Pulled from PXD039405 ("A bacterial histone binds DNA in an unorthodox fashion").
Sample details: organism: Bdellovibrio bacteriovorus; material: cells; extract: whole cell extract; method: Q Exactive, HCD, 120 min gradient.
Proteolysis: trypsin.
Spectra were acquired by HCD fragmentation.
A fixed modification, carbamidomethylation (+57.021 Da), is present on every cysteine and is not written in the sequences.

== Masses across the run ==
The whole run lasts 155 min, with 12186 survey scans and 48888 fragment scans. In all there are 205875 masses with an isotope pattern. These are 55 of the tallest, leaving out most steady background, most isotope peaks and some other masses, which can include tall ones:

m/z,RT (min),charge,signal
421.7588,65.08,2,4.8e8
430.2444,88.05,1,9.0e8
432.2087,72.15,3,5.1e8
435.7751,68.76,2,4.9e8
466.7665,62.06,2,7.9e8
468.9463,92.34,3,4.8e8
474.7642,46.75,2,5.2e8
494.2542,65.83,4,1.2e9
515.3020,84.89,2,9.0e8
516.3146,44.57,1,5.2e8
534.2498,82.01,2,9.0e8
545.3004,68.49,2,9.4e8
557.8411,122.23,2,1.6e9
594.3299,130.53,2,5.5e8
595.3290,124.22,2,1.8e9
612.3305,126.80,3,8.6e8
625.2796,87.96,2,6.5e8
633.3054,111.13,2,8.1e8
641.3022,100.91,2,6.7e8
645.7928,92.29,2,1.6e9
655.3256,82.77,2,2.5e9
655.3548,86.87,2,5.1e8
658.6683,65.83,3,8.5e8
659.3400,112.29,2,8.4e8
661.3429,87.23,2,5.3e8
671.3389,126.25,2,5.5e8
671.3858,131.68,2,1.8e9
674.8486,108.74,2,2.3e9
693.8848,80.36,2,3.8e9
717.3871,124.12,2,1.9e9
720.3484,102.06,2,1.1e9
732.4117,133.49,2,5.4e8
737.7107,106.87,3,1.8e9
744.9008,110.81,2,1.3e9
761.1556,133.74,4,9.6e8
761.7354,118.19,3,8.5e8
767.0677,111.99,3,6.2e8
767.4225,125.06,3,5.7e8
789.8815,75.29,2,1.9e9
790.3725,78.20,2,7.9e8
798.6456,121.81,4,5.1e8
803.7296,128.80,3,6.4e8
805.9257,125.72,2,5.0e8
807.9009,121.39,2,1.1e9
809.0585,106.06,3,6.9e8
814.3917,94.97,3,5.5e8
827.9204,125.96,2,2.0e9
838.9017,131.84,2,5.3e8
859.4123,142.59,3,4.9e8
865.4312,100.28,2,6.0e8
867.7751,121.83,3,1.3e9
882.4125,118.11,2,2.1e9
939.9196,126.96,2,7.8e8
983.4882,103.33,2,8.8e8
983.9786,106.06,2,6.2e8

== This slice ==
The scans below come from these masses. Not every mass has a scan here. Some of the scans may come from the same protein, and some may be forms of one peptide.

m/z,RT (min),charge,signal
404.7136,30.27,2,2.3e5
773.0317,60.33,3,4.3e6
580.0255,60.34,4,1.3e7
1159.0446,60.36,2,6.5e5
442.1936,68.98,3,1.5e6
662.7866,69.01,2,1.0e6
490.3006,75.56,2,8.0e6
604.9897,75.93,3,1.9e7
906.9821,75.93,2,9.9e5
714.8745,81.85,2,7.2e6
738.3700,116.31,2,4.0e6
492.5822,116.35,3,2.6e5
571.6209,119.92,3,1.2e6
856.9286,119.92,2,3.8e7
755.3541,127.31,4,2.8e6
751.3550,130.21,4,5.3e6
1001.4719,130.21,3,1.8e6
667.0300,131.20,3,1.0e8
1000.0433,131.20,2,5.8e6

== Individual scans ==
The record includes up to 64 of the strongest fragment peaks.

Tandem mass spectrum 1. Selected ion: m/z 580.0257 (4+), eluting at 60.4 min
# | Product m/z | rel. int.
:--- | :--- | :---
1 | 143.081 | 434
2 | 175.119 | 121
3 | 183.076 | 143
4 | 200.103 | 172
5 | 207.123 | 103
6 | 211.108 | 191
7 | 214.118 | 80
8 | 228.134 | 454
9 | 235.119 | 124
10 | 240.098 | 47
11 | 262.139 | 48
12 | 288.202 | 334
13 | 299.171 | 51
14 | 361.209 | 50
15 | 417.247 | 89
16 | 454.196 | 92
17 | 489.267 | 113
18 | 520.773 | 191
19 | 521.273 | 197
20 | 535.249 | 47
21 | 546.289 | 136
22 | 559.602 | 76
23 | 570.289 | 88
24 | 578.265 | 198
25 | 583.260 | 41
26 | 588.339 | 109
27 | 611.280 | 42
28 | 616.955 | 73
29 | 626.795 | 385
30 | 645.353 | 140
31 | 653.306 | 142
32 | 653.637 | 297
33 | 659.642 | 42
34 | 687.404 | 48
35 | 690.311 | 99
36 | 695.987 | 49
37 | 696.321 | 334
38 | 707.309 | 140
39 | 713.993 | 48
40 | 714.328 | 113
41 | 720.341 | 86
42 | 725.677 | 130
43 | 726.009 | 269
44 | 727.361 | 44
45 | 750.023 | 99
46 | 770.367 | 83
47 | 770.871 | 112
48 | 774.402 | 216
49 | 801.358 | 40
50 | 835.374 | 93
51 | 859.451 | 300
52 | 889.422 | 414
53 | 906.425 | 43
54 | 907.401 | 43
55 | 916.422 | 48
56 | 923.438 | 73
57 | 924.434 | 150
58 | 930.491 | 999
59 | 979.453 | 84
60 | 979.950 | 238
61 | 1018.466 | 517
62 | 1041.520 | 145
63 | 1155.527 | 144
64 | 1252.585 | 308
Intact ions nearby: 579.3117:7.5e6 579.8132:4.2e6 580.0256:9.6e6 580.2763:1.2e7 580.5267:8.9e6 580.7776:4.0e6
Putative IDs:
1. AAAQQGNHSSLPHEDEVEELR (confidence 0.99)
From: Pyruvate dehydrogenase E1 component (ace, Q6MQR6)
Fragment ions:
* 143.081 = b2+
* 175.119 = y1+
* 200.103 = internal AQ
* 207.123 = internal PH-CO
* 214.118 = b3+
* 235.119 = internal PH
* 288.202 = y2+
* 417.247 = y3+
* 546.289 = y4+
* 559.602 = y14+++
* 578.265 = y9++
* 626.795 = y10++
* 645.353 = y5+
* 725.677 = y19+++
* 726.009 = y19+++ 13C
* 770.367 = y13++
* 770.871 = y13++ 13C
* 774.402 = y6+
* 889.422 = y7+
* 924.434 = y16++
* 979.453 = y17-H2O++
* 979.950 = y17-NH3++
* 1018.466 = y8+
* 1155.527 = y9+
* 1252.585 = y10+

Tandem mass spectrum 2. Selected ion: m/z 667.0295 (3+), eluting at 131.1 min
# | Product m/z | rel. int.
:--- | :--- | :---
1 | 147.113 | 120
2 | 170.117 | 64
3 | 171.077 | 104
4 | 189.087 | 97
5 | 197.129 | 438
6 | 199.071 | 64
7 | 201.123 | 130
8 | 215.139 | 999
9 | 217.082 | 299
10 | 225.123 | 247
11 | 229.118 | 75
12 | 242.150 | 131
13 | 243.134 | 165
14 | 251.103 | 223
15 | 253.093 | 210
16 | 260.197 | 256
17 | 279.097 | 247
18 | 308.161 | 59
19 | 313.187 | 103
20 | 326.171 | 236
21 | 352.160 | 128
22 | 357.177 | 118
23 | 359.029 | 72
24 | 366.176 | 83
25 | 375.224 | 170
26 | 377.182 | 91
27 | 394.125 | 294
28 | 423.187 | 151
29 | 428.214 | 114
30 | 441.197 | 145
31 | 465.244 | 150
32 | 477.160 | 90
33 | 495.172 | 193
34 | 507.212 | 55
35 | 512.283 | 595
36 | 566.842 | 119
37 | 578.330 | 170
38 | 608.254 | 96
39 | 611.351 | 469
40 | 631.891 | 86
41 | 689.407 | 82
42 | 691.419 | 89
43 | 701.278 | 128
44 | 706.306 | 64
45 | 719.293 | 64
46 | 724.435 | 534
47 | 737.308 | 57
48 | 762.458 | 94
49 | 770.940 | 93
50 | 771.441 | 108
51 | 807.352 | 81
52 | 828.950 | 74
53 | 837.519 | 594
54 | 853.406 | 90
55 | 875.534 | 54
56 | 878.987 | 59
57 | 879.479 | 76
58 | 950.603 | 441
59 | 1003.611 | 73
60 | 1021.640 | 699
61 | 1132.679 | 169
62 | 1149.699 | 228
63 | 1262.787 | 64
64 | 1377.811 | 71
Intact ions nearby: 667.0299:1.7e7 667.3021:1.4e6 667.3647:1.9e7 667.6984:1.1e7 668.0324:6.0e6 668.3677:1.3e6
Putative IDs:
1. ELTDYDLQALLLVHDLK (confidence 0.99)
From: Pyruvate dehydrogenase E1 component (ace, Q6MQR6)
Fragment ions:
* 147.113 = y1+
* 189.087 = internal TD-CO
* 199.071 = internal TD-H2O
* 201.123 = internal DL-CO
* 215.139 = a2+
* 217.082 = internal TD
* 225.123 = b2-H2O+
* 229.118 = internal DL
* 242.150 = internal LQ
* 243.134 = b2+
* 251.103 = internal DY-CO
* 253.093 = internal HD
* 260.197 = y2+
* 279.097 = internal DY
* 313.187 = internal LQA
* 326.171 = b3-H2O+
* 352.160 = internal VHD
* 357.177 = internal DLQ
* 366.176 = internal HDL
* 375.224 = y3+
* 394.125 = internal DYD
* 428.214 = internal DLQA
* 441.197 = b4-H2O+
* 465.244 = internal LVHD
* 495.172 = internal TDYD
* 507.212 = internal DYDL
* 512.283 = y4+
* 566.842 = y10-NH3++
* 611.351 = y5+
* 631.891 = y11++
* 689.407 = y12++
* 719.293 = b6-H2O+
* 724.435 = y6+
* 770.940 = y13++
* 771.441 = y13++ 13C
* 837.519 = y7+
* 950.603 = y8+
* 1021.640 = y9+
* 1132.679 = y10-NH3+
* 1149.699 = y10+
* 1262.787 = y11+
* 1377.811 = y12+

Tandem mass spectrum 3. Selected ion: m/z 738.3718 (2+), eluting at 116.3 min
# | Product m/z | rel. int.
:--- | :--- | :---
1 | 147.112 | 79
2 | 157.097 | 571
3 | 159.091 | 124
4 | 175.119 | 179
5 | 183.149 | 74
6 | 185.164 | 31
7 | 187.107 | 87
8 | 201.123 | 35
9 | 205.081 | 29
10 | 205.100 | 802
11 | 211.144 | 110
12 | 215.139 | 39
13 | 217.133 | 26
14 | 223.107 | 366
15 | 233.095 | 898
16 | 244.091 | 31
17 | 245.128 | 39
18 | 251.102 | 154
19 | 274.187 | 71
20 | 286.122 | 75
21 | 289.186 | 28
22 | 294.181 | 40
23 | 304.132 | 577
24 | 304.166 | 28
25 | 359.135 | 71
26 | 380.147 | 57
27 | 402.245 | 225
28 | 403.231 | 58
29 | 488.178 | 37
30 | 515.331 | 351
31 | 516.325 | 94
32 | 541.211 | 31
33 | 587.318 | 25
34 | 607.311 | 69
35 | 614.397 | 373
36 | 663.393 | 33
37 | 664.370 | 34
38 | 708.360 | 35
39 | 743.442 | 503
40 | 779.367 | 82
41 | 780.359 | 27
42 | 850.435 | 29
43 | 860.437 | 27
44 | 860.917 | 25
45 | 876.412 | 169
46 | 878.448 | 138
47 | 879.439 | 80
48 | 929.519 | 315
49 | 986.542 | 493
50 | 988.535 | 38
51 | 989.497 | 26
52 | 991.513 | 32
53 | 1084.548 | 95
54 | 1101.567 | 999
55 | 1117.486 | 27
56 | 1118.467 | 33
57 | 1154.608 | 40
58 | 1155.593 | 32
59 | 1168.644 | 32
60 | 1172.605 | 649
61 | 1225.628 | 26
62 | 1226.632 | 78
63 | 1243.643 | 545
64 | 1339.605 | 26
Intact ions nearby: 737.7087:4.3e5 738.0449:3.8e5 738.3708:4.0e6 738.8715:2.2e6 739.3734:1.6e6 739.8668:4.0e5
Putative IDs:
1. TMAAN[Deamidated]GWEVIQVR (confidence 0.99)
From: Pyruvate dehydrogenase E1 component (ace, Q6MQR6)
Fragment ions:
* 159.091 = imm W
* 175.119 = y1+
* 205.100 = a2+
* 233.095 = b2+
* 244.091 = internal AN[Deamidated]G
* 274.187 = y2+
* 286.122 = b3-H2O+
* 304.132 = b3+
* 359.135 = internal N[Deamidated]GW
* 402.245 = y3+
* 488.178 = internal N[Deamidated]GWE
* 515.331 = y4+
* 614.397 = y5+
* 743.442 = y6+
* 929.519 = y7+
* 986.542 = y8+
* 1084.548 = y9-NH3+
* 1101.567 = y9+
* 1172.605 = y10+
* 1225.628 = y11-H2O+
* 1243.643 = y11+

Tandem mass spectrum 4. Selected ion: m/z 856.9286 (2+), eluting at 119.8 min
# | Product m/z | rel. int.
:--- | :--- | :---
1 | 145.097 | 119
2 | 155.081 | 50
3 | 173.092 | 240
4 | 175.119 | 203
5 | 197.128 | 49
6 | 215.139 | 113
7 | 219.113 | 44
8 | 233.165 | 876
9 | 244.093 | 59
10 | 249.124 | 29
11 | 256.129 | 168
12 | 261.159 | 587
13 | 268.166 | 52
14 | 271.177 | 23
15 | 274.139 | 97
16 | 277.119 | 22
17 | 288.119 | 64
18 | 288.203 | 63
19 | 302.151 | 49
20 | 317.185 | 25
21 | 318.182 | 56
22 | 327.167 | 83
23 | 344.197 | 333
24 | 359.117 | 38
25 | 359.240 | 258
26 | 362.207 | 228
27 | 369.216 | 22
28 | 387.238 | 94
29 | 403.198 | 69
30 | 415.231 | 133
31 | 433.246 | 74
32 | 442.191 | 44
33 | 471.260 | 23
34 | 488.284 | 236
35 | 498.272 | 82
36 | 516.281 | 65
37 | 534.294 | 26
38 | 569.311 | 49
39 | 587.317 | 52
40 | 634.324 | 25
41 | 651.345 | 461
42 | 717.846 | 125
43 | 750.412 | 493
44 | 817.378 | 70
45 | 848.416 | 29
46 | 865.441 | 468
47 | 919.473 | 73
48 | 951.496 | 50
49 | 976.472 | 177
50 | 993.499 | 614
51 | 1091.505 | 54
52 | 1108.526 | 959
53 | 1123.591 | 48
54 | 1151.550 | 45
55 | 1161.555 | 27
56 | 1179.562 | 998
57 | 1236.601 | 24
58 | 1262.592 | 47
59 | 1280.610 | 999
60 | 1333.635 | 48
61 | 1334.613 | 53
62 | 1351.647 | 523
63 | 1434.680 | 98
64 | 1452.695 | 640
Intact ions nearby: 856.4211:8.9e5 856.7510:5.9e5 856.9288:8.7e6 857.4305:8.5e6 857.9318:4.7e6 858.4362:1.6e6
Putative IDs:
1. FLTATADQDVYEALR (confidence 0.99)
From: Pyruvate dehydrogenase E1 component (ace, Q6MQR6)
Fragment ions:
* 145.097 = internal TA-CO
* 155.081 = internal TA-H2O
* 173.092 = internal TA
* 175.119 = y1+
* 197.128 = internal LT-H2O
* 215.139 = internal LT
* 233.165 = a2+
* 244.093 = internal DQ
* 256.129 = internal TAT-H2O
* 261.159 = b2+
* 271.177 = y2-NH3+
* 274.139 = internal TAT
* 288.119 = internal TAD
* 288.203 = y2+
* 344.197 = b3-H2O+
* 359.117 = internal DQD
* 359.240 = y3+
* 362.207 = b3+
* 415.231 = b4-H2O+
* 433.246 = b4+
* 471.260 = y4-NH3+
* 488.284 = y4+
* 516.281 = b5-H2O+
* 534.294 = b5+
* 587.317 = b6-H2O+
* 634.324 = y5-NH3+
* 651.345 = y5+
* 717.846 = y13-H2O++
* 750.412 = y6+
* 848.416 = b8+
* 865.441 = y7+
* 976.472 = y8-NH3+
* 993.499 = y8+
* 1091.505 = y9-NH3+
* 1108.526 = y9+
* 1161.555 = y10-H2O+
* 1179.562 = y10+
* 1262.592 = y11-H2O+
* 1280.610 = y11+
* 1333.635 = y12-H2O+
* 1334.613 = y12-NH3+
* 1351.647 = y12+
* 1434.680 = y13-H2O+
* 1452.695 = y13+

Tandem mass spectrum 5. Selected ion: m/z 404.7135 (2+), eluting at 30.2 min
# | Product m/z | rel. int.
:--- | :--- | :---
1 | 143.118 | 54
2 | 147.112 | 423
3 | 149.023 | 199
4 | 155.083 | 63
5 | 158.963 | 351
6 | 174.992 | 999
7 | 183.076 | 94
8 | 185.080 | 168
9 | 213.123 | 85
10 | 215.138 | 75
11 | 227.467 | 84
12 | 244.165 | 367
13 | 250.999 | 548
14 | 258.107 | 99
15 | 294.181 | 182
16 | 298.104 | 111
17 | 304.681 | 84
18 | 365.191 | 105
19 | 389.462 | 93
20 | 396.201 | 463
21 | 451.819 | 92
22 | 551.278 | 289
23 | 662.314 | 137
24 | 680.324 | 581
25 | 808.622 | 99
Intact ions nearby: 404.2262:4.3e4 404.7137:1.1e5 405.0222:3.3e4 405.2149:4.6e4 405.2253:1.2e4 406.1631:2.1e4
Putative IDs:
1. KEGEAFK (confidence 0.75)
2. other (confidence 0.25)
From: Pyruvate dehydrogenase E1 component (ace, Q6MQR6), if the peptide is right
Fragment ions:
* 147.112 = y1+
* 258.107 = internal GEA
* 294.181 = y2+
* 396.201 = parent-NH3++
* 551.278 = y5+
* 662.314 = b6+
* 680.324 = y6+

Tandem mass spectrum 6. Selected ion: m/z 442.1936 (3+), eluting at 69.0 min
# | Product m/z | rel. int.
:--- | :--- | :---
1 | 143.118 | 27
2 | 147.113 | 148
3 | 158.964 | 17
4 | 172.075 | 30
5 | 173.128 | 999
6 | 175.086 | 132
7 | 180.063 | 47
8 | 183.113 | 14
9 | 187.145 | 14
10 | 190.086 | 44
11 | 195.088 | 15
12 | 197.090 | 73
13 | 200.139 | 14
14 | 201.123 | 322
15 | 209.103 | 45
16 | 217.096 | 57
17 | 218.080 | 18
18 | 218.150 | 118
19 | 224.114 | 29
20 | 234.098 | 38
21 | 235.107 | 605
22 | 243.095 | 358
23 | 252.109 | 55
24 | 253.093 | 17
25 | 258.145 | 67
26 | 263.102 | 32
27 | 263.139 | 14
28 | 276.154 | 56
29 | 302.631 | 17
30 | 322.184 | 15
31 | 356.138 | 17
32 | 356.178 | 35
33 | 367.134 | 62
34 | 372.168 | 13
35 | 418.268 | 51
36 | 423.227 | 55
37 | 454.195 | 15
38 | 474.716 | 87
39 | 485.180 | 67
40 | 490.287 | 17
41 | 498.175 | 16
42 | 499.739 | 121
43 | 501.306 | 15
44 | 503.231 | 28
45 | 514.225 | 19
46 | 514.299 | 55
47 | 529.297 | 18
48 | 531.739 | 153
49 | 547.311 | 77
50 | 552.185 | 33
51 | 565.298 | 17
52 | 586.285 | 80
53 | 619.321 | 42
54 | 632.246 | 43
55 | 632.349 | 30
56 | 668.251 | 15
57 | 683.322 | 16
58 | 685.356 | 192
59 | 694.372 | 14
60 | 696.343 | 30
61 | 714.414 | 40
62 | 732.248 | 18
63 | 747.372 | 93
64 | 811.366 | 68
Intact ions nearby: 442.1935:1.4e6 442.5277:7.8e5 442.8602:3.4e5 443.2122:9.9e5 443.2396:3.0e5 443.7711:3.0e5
Putative IDs:
1. DFGGHDMM[Oxidation]SLAK (confidence 0.90)
2. DFGGHDM[Oxidation]MSLAK (confidence 0.05)
From: Pyruvate dehydrogenase E1 component (ace, Q6MQR6)
Fragment ions (best match):
* 147.113 = y1+
* 200.139 = y2-H2O+
* 201.123 = y2-NH3+
* 218.150 = y2+
* 235.107 = a2+
* 252.109 = internal GGH
* 263.102 = b2+
* 367.134 = internal GGHD
* 418.268 = y4+
* 474.716 = y8++
* 499.739 = y10-CH4SO++
* 501.306 = y5-CH4SO+
* 503.231 = y9++
* 531.739 = y10++
* 565.298 = y5+
* 696.343 = y6+
* 747.372 = y7-CH4SO+
* 811.366 = y7+

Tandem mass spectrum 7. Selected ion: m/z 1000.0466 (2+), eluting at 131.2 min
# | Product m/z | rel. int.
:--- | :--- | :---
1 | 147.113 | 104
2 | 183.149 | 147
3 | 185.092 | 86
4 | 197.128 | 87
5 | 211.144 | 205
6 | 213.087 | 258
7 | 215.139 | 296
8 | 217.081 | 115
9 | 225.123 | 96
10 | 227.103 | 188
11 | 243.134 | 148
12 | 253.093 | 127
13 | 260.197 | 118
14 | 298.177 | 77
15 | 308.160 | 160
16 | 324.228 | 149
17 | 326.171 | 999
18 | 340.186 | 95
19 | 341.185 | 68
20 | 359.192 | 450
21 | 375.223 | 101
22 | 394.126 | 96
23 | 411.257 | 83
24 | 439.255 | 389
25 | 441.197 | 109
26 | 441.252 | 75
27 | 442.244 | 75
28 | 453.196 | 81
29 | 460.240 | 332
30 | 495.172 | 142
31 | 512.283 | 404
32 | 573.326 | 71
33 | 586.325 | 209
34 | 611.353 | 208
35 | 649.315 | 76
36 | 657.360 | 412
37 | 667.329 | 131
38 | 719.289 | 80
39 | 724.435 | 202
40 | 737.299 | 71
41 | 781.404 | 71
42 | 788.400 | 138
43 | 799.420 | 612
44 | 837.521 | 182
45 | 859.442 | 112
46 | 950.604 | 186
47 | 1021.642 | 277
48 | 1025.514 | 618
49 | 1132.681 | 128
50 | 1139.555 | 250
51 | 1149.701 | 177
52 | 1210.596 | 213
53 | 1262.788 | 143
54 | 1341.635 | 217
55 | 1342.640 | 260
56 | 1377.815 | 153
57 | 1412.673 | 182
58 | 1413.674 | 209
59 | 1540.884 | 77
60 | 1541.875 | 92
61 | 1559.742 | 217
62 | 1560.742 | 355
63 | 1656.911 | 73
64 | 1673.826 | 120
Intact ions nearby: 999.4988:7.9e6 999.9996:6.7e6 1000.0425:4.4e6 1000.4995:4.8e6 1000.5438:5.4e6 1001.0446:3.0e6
Same neutral mass as scan 2, at another charge and at about the same time. Shared peaks include that scan's y5+, y6+, y7+, y8+, y9+, y10+, y11+ and y12+.
Putative IDs:
1. ELTDYDLQALLLVHDLK (confidence 0.90)
From: Pyruvate dehydrogenase E1 component (ace, Q6MQR6)
Fragment ions:
* 147.113 = y1+
* 215.139 = a2+
* 225.123 = b2-H2O+
* 243.134 = b2+
* 260.197 = y2+
* 326.171 = b3-H2O+
* 375.223 = y3+
* 394.126 = internal DYD
* 441.197 = b4-H2O+
* 495.172 = internal TDYD
* 512.283 = y4+
* 611.353 = y5+
* 719.289 = b6-H2O+
* 724.435 = y6+
* 737.299 = b6+
* 837.521 = y7+
* 950.604 = y8+
* 1021.642 = y9+
* 1132.681 = y10-NH3+
* 1149.701 = y10+
* 1262.788 = y11+
* 1377.815 = y12+
* 1540.884 = y13+
* 1541.875 = y13+ 13C
Likely interfering peptide: DPIIFAMANPEPEITPDK (2+), giving b2+ 213.087, y3+ 359.192, b4+ 439.255, y4+ 460.240, y5+ 573.326, b5+ 586.325, b6+ 657.360, b7+ 788.400, y7+ 799.420, b8+ 859.442, y9+ 1025.514, y10+ 1139.555, y11+ 1210.596, y12+ 1341.635, y13+ 1412.673, y14+ 1559.742

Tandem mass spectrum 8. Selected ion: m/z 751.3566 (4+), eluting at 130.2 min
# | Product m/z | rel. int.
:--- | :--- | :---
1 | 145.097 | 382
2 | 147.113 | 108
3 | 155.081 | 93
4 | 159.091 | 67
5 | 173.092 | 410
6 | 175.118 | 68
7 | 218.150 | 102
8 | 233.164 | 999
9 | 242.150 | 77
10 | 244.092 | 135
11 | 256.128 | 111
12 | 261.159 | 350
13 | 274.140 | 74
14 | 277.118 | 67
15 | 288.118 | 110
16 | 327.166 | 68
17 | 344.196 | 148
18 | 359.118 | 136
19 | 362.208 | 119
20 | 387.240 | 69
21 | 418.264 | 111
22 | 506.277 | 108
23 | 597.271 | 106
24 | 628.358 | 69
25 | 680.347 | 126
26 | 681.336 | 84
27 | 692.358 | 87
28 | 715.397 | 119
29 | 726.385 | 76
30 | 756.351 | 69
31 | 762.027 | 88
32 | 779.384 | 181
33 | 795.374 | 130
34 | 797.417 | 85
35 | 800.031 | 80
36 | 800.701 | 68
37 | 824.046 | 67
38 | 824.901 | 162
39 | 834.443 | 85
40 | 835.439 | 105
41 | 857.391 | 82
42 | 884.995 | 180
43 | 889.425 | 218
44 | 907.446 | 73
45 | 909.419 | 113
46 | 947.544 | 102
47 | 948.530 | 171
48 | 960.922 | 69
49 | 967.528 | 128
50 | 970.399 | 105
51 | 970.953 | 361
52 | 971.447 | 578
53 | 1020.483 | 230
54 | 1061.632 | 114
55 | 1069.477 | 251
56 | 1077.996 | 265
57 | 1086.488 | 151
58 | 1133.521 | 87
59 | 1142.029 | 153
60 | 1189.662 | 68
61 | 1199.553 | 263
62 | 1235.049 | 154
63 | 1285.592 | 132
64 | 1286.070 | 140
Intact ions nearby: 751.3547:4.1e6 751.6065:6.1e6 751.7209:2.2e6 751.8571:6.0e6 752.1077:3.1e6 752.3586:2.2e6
Against scan 6, this peptide measures about 1677.84 Da heavier. Recurring here: scan 6's y1+, y2+ and y4+.
Putative IDs:
1. FLTATADQDVYEALRDFGGHDMMSLAK (confidence 0.99)
From: Pyruvate dehydrogenase E1 component (ace, Q6MQR6)
Fragment ions:
* 145.097 = internal TA-CO
* 147.113 = y1+
* 155.081 = internal TA-H2O
* 173.092 = internal TA
* 218.150 = y2+
* 233.164 = a2+
* 244.092 = internal DQ
* 256.128 = internal TAT-H2O
* 261.159 = b2+
* 274.140 = internal TAT
* 288.118 = internal TAD
* 344.196 = b3-H2O+
* 359.118 = internal DQD
* 362.208 = b3+
* 418.264 = y4+
* 597.271 = y11++
* 680.347 = y6+
* 795.374 = y7+
* 800.031 = y21+++
* 824.901 = y15++
* 857.391 = y23+++
* 889.425 = y16++
* 970.953 = y17++
* 971.447 = y9-H2O+
* 1020.483 = y18++
* 1069.477 = y19-NH3++
* 1077.996 = y19++
* 1133.521 = y20-NH3++
* 1142.029 = y20++
* 1199.553 = y21++
* 1235.049 = y22++
* 1285.592 = y23++
Likely interfering peptide: YHQNVDLSEVVGLAALM[Oxidation]TFK (3+), giving y6+ 726.385, y7+ 797.417, y9+ 967.528, b9+ 1086.488

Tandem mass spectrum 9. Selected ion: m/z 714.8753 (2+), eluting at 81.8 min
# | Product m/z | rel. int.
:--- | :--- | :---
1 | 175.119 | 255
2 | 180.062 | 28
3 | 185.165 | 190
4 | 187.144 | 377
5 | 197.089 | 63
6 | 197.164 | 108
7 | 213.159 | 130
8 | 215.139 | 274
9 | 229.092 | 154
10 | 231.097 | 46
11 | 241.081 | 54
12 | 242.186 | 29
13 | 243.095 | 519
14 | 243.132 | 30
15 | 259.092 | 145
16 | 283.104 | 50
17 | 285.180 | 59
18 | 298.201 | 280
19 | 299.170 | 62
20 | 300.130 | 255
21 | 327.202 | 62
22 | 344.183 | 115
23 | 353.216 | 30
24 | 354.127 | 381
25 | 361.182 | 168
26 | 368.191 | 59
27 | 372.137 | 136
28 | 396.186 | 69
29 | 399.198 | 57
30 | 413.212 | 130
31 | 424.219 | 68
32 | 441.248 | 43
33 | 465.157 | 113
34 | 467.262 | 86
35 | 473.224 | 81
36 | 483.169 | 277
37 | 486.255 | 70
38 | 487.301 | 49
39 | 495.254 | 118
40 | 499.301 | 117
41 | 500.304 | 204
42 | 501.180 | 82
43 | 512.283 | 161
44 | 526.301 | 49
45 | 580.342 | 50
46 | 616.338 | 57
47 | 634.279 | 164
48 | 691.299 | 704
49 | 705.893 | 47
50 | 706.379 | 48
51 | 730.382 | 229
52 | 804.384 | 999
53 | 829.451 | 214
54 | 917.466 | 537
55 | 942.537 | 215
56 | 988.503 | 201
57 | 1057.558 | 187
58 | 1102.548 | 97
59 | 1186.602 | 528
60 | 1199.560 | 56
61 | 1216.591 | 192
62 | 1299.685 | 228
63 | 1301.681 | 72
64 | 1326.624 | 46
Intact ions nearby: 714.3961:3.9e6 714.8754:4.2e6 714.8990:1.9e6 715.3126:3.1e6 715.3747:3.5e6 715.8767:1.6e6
Putative IDs:
1. LVNNAILGGTDADR (confidence 0.99)
From: Pyruvate dehydrogenase E1 component (ace, Q6MQR6)
Fragment ions:
* 175.119 = y1+
* 185.165 = a2+
* 213.159 = b2+
* 299.170 = internal NAI
* 300.130 = internal NNA
* 327.202 = b3+
* 361.182 = y3+
* 399.198 = internal VNNA
* 413.212 = internal NNAI
* 424.219 = b4-NH3+
* 441.248 = b4+
* 495.254 = b5-NH3+
* 512.283 = b5+
* 634.279 = y6+
* 691.299 = y7+
* 804.384 = y8+
* 917.466 = y9+
* 988.503 = y10+
* 1102.548 = y11+
* 1199.560 = y12-NH3+
* 1216.591 = y12+

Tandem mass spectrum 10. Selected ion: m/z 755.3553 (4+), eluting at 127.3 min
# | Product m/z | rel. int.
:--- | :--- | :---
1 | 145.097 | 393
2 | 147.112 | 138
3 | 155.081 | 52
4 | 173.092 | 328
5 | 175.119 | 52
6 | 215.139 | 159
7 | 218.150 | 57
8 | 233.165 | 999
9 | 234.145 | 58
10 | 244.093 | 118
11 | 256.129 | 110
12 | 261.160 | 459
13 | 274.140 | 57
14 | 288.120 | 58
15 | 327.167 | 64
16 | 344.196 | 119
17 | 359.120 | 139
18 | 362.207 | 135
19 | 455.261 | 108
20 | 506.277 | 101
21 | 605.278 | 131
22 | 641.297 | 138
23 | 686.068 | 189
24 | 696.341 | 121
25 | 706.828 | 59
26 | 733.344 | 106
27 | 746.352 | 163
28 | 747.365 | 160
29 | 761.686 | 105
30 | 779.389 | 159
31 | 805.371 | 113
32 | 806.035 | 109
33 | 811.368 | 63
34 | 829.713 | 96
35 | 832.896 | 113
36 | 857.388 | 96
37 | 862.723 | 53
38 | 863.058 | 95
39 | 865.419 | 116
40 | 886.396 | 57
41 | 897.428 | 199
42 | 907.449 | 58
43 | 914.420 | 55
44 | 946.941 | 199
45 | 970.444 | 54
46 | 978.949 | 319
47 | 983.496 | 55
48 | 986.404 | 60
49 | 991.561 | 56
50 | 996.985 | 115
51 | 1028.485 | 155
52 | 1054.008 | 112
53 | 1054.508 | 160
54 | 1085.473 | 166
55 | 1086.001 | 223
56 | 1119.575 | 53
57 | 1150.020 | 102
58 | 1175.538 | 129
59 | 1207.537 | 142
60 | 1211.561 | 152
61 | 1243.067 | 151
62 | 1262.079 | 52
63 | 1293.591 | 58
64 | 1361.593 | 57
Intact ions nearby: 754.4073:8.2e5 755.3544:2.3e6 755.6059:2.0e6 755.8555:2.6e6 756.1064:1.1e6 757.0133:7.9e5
Relative to scan 8, this peptide measures about 15.99 Da heavier. Shared peaks include that scan's b2+, b3+, y1+ and y2+. Shifted by that mass, divided by the ion's charge: scan 8's y6+ to 696.341, y7+ to 811.368, y11++ to 605.278, y15++ to 832.896, y16++ to 897.428.
Putative IDs:
1. FLTATADQDVYEALRDFGGHDMM[Oxidation]SLAK (confidence 0.60)
2. FLTATADQDVYEALRDFGGHDM[Oxidation]MSLAK (confidence 0.40)
From: Pyruvate dehydrogenase E1 component (ace, Q6MQR6)
Fragment ions (best match):
* 145.097 = internal TA-CO
* 147.112 = y1+
* 155.081 = internal TA-H2O
* 173.092 = internal TA
* 215.139 = internal LT
* 218.150 = y2+
* 233.165 = a2+
* 244.093 = internal DQ
* 256.129 = internal TAT-H2O
* 261.160 = b2+
* 274.140 = internal TAT
* 288.120 = internal TAD
* 344.196 = b3-H2O+
* 359.120 = internal DQD
* 362.207 = b3+
* 605.278 = y11++
* 696.341 = y6+
* 747.365 = y7-CH4SO+
* 805.371 = y21+++
* 811.368 = y7+
* 832.896 = y15++
* 862.723 = y23+++
* 863.058 = y23+++ 13C
* 865.419 = y16-CH4SO++
* 886.396 = y24+++
* 897.428 = y16++
* 970.444 = b17-NH3++
* 978.949 = y17++
* 1028.485 = y18++
* 1086.001 = y19++
* 1150.020 = y20++
* 1175.538 = y21-CH4SO++
* 1207.537 = y21++
* 1243.067 = y22++
* 1293.591 = y23++

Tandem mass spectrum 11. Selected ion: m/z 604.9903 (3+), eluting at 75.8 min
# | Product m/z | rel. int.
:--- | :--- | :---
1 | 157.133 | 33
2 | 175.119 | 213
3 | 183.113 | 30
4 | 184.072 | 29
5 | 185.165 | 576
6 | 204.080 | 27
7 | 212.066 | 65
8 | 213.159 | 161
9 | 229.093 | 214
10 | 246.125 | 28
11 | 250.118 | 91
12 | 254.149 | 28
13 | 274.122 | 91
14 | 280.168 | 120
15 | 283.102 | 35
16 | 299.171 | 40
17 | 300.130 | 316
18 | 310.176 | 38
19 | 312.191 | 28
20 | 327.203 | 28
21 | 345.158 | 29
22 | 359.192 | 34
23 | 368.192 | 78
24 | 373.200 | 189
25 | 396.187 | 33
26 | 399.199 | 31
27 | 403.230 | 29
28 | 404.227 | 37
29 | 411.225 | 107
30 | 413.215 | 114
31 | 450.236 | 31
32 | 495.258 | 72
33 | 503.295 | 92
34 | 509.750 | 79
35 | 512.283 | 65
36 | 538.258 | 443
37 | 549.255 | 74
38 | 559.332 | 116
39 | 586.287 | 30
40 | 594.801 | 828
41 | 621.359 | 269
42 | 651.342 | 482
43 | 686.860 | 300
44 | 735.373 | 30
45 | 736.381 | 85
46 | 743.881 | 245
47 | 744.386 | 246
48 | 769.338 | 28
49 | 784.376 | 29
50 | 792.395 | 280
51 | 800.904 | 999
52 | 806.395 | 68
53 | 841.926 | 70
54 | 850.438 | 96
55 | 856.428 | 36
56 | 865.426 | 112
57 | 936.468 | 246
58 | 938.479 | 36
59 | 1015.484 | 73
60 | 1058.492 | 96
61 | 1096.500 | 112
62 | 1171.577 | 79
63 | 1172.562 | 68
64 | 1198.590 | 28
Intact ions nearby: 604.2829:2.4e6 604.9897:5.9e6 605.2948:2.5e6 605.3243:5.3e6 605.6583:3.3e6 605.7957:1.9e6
Relative to scan 9, the neutral mass is about 384.21 Da heavier. Recurring here: scan 9's b2+, b3+, b5+ and y1+.
Putative IDs:
1. LVNNAILGGTDADRVER (confidence 0.99)
From: Pyruvate dehydrogenase E1 component (ace, Q6MQR6)
Fragment ions:
* 175.119 = y1+
* 185.165 = a2+
* 213.159 = b2+
* 229.093 = internal NN
* 280.168 = y4++
* 299.171 = internal NAI
* 300.130 = internal NNA
* 310.176 = b3-NH3+
* 327.203 = b3+
* 373.200 = y6++
* 399.199 = internal VNNA
* 403.230 = y3+
* 413.215 = internal NNAI
* 495.258 = b5-NH3+
* 509.750 = y9++
* 512.283 = b5+
* 538.258 = y10++
* 559.332 = y4+
* 586.287 = y11-NH3++
* 594.801 = y11++
* 651.342 = y12++
* 686.860 = y13++
* 735.373 = y14-NH3++
* 743.881 = y14++
* 744.386 = y14++ 13C
* 792.395 = y15-NH3++
* 800.904 = y15++
* 841.926 = y16-NH3++
* 850.438 = y16++
* 1058.492 = y10-NH3+
* 1171.577 = y11-NH3+

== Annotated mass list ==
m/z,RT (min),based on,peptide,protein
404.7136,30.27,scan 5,KEGEAFK (uncertain),"ace, if the peptide is right"
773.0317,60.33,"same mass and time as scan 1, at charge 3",AAAQQGNHSSLPHEDEVEELR,ace
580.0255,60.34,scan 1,AAAQQGNHSSLPHEDEVEELR,ace
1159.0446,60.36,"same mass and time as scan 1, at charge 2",AAAQQGNHSSLPHEDEVEELR,ace
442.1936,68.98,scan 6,DFGGHDMM[Oxidation]SLAK (site uncertain),ace
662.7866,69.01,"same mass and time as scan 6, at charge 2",DFGGHDMM[Oxidation]SLAK (site uncertain),ace
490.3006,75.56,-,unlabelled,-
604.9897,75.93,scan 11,LVNNAILGGTDADRVER,ace
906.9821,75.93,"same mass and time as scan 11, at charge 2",LVNNAILGGTDADRVER,ace
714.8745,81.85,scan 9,LVNNAILGGTDADR,ace
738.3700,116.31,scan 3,TMAAN[Deamidated]GWEVIQVR,ace
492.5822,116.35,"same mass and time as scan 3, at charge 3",TMAAN[Deamidated]GWEVIQVR,ace
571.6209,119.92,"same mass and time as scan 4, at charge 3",FLTATADQDVYEALR,ace
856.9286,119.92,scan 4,FLTATADQDVYEALR,ace
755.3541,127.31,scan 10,FLTATADQDVYEALRDFGGHDMM[Oxidation]SLAK (site uncertain),ace
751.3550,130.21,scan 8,FLTATADQDVYEALRDFGGHDMMSLAK,ace
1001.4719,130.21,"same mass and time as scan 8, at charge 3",FLTATADQDVYEALRDFGGHDMMSLAK,ace
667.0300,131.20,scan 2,ELTDYDLQALLLVHDLK,ace
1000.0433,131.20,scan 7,ELTDYDLQALLLVHDLK,ace

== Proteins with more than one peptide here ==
- Scans 1, 2, 3, 4, 6, 7, 8, 9, 10 and 11: 8 peptides of Pyruvate dehydrogenase E1 component (ace, Q6MQR6). These scans cover residues 219-248, 272-288, 304-330 and 357-377 of its 938 residues. Scan 5 may belong here too.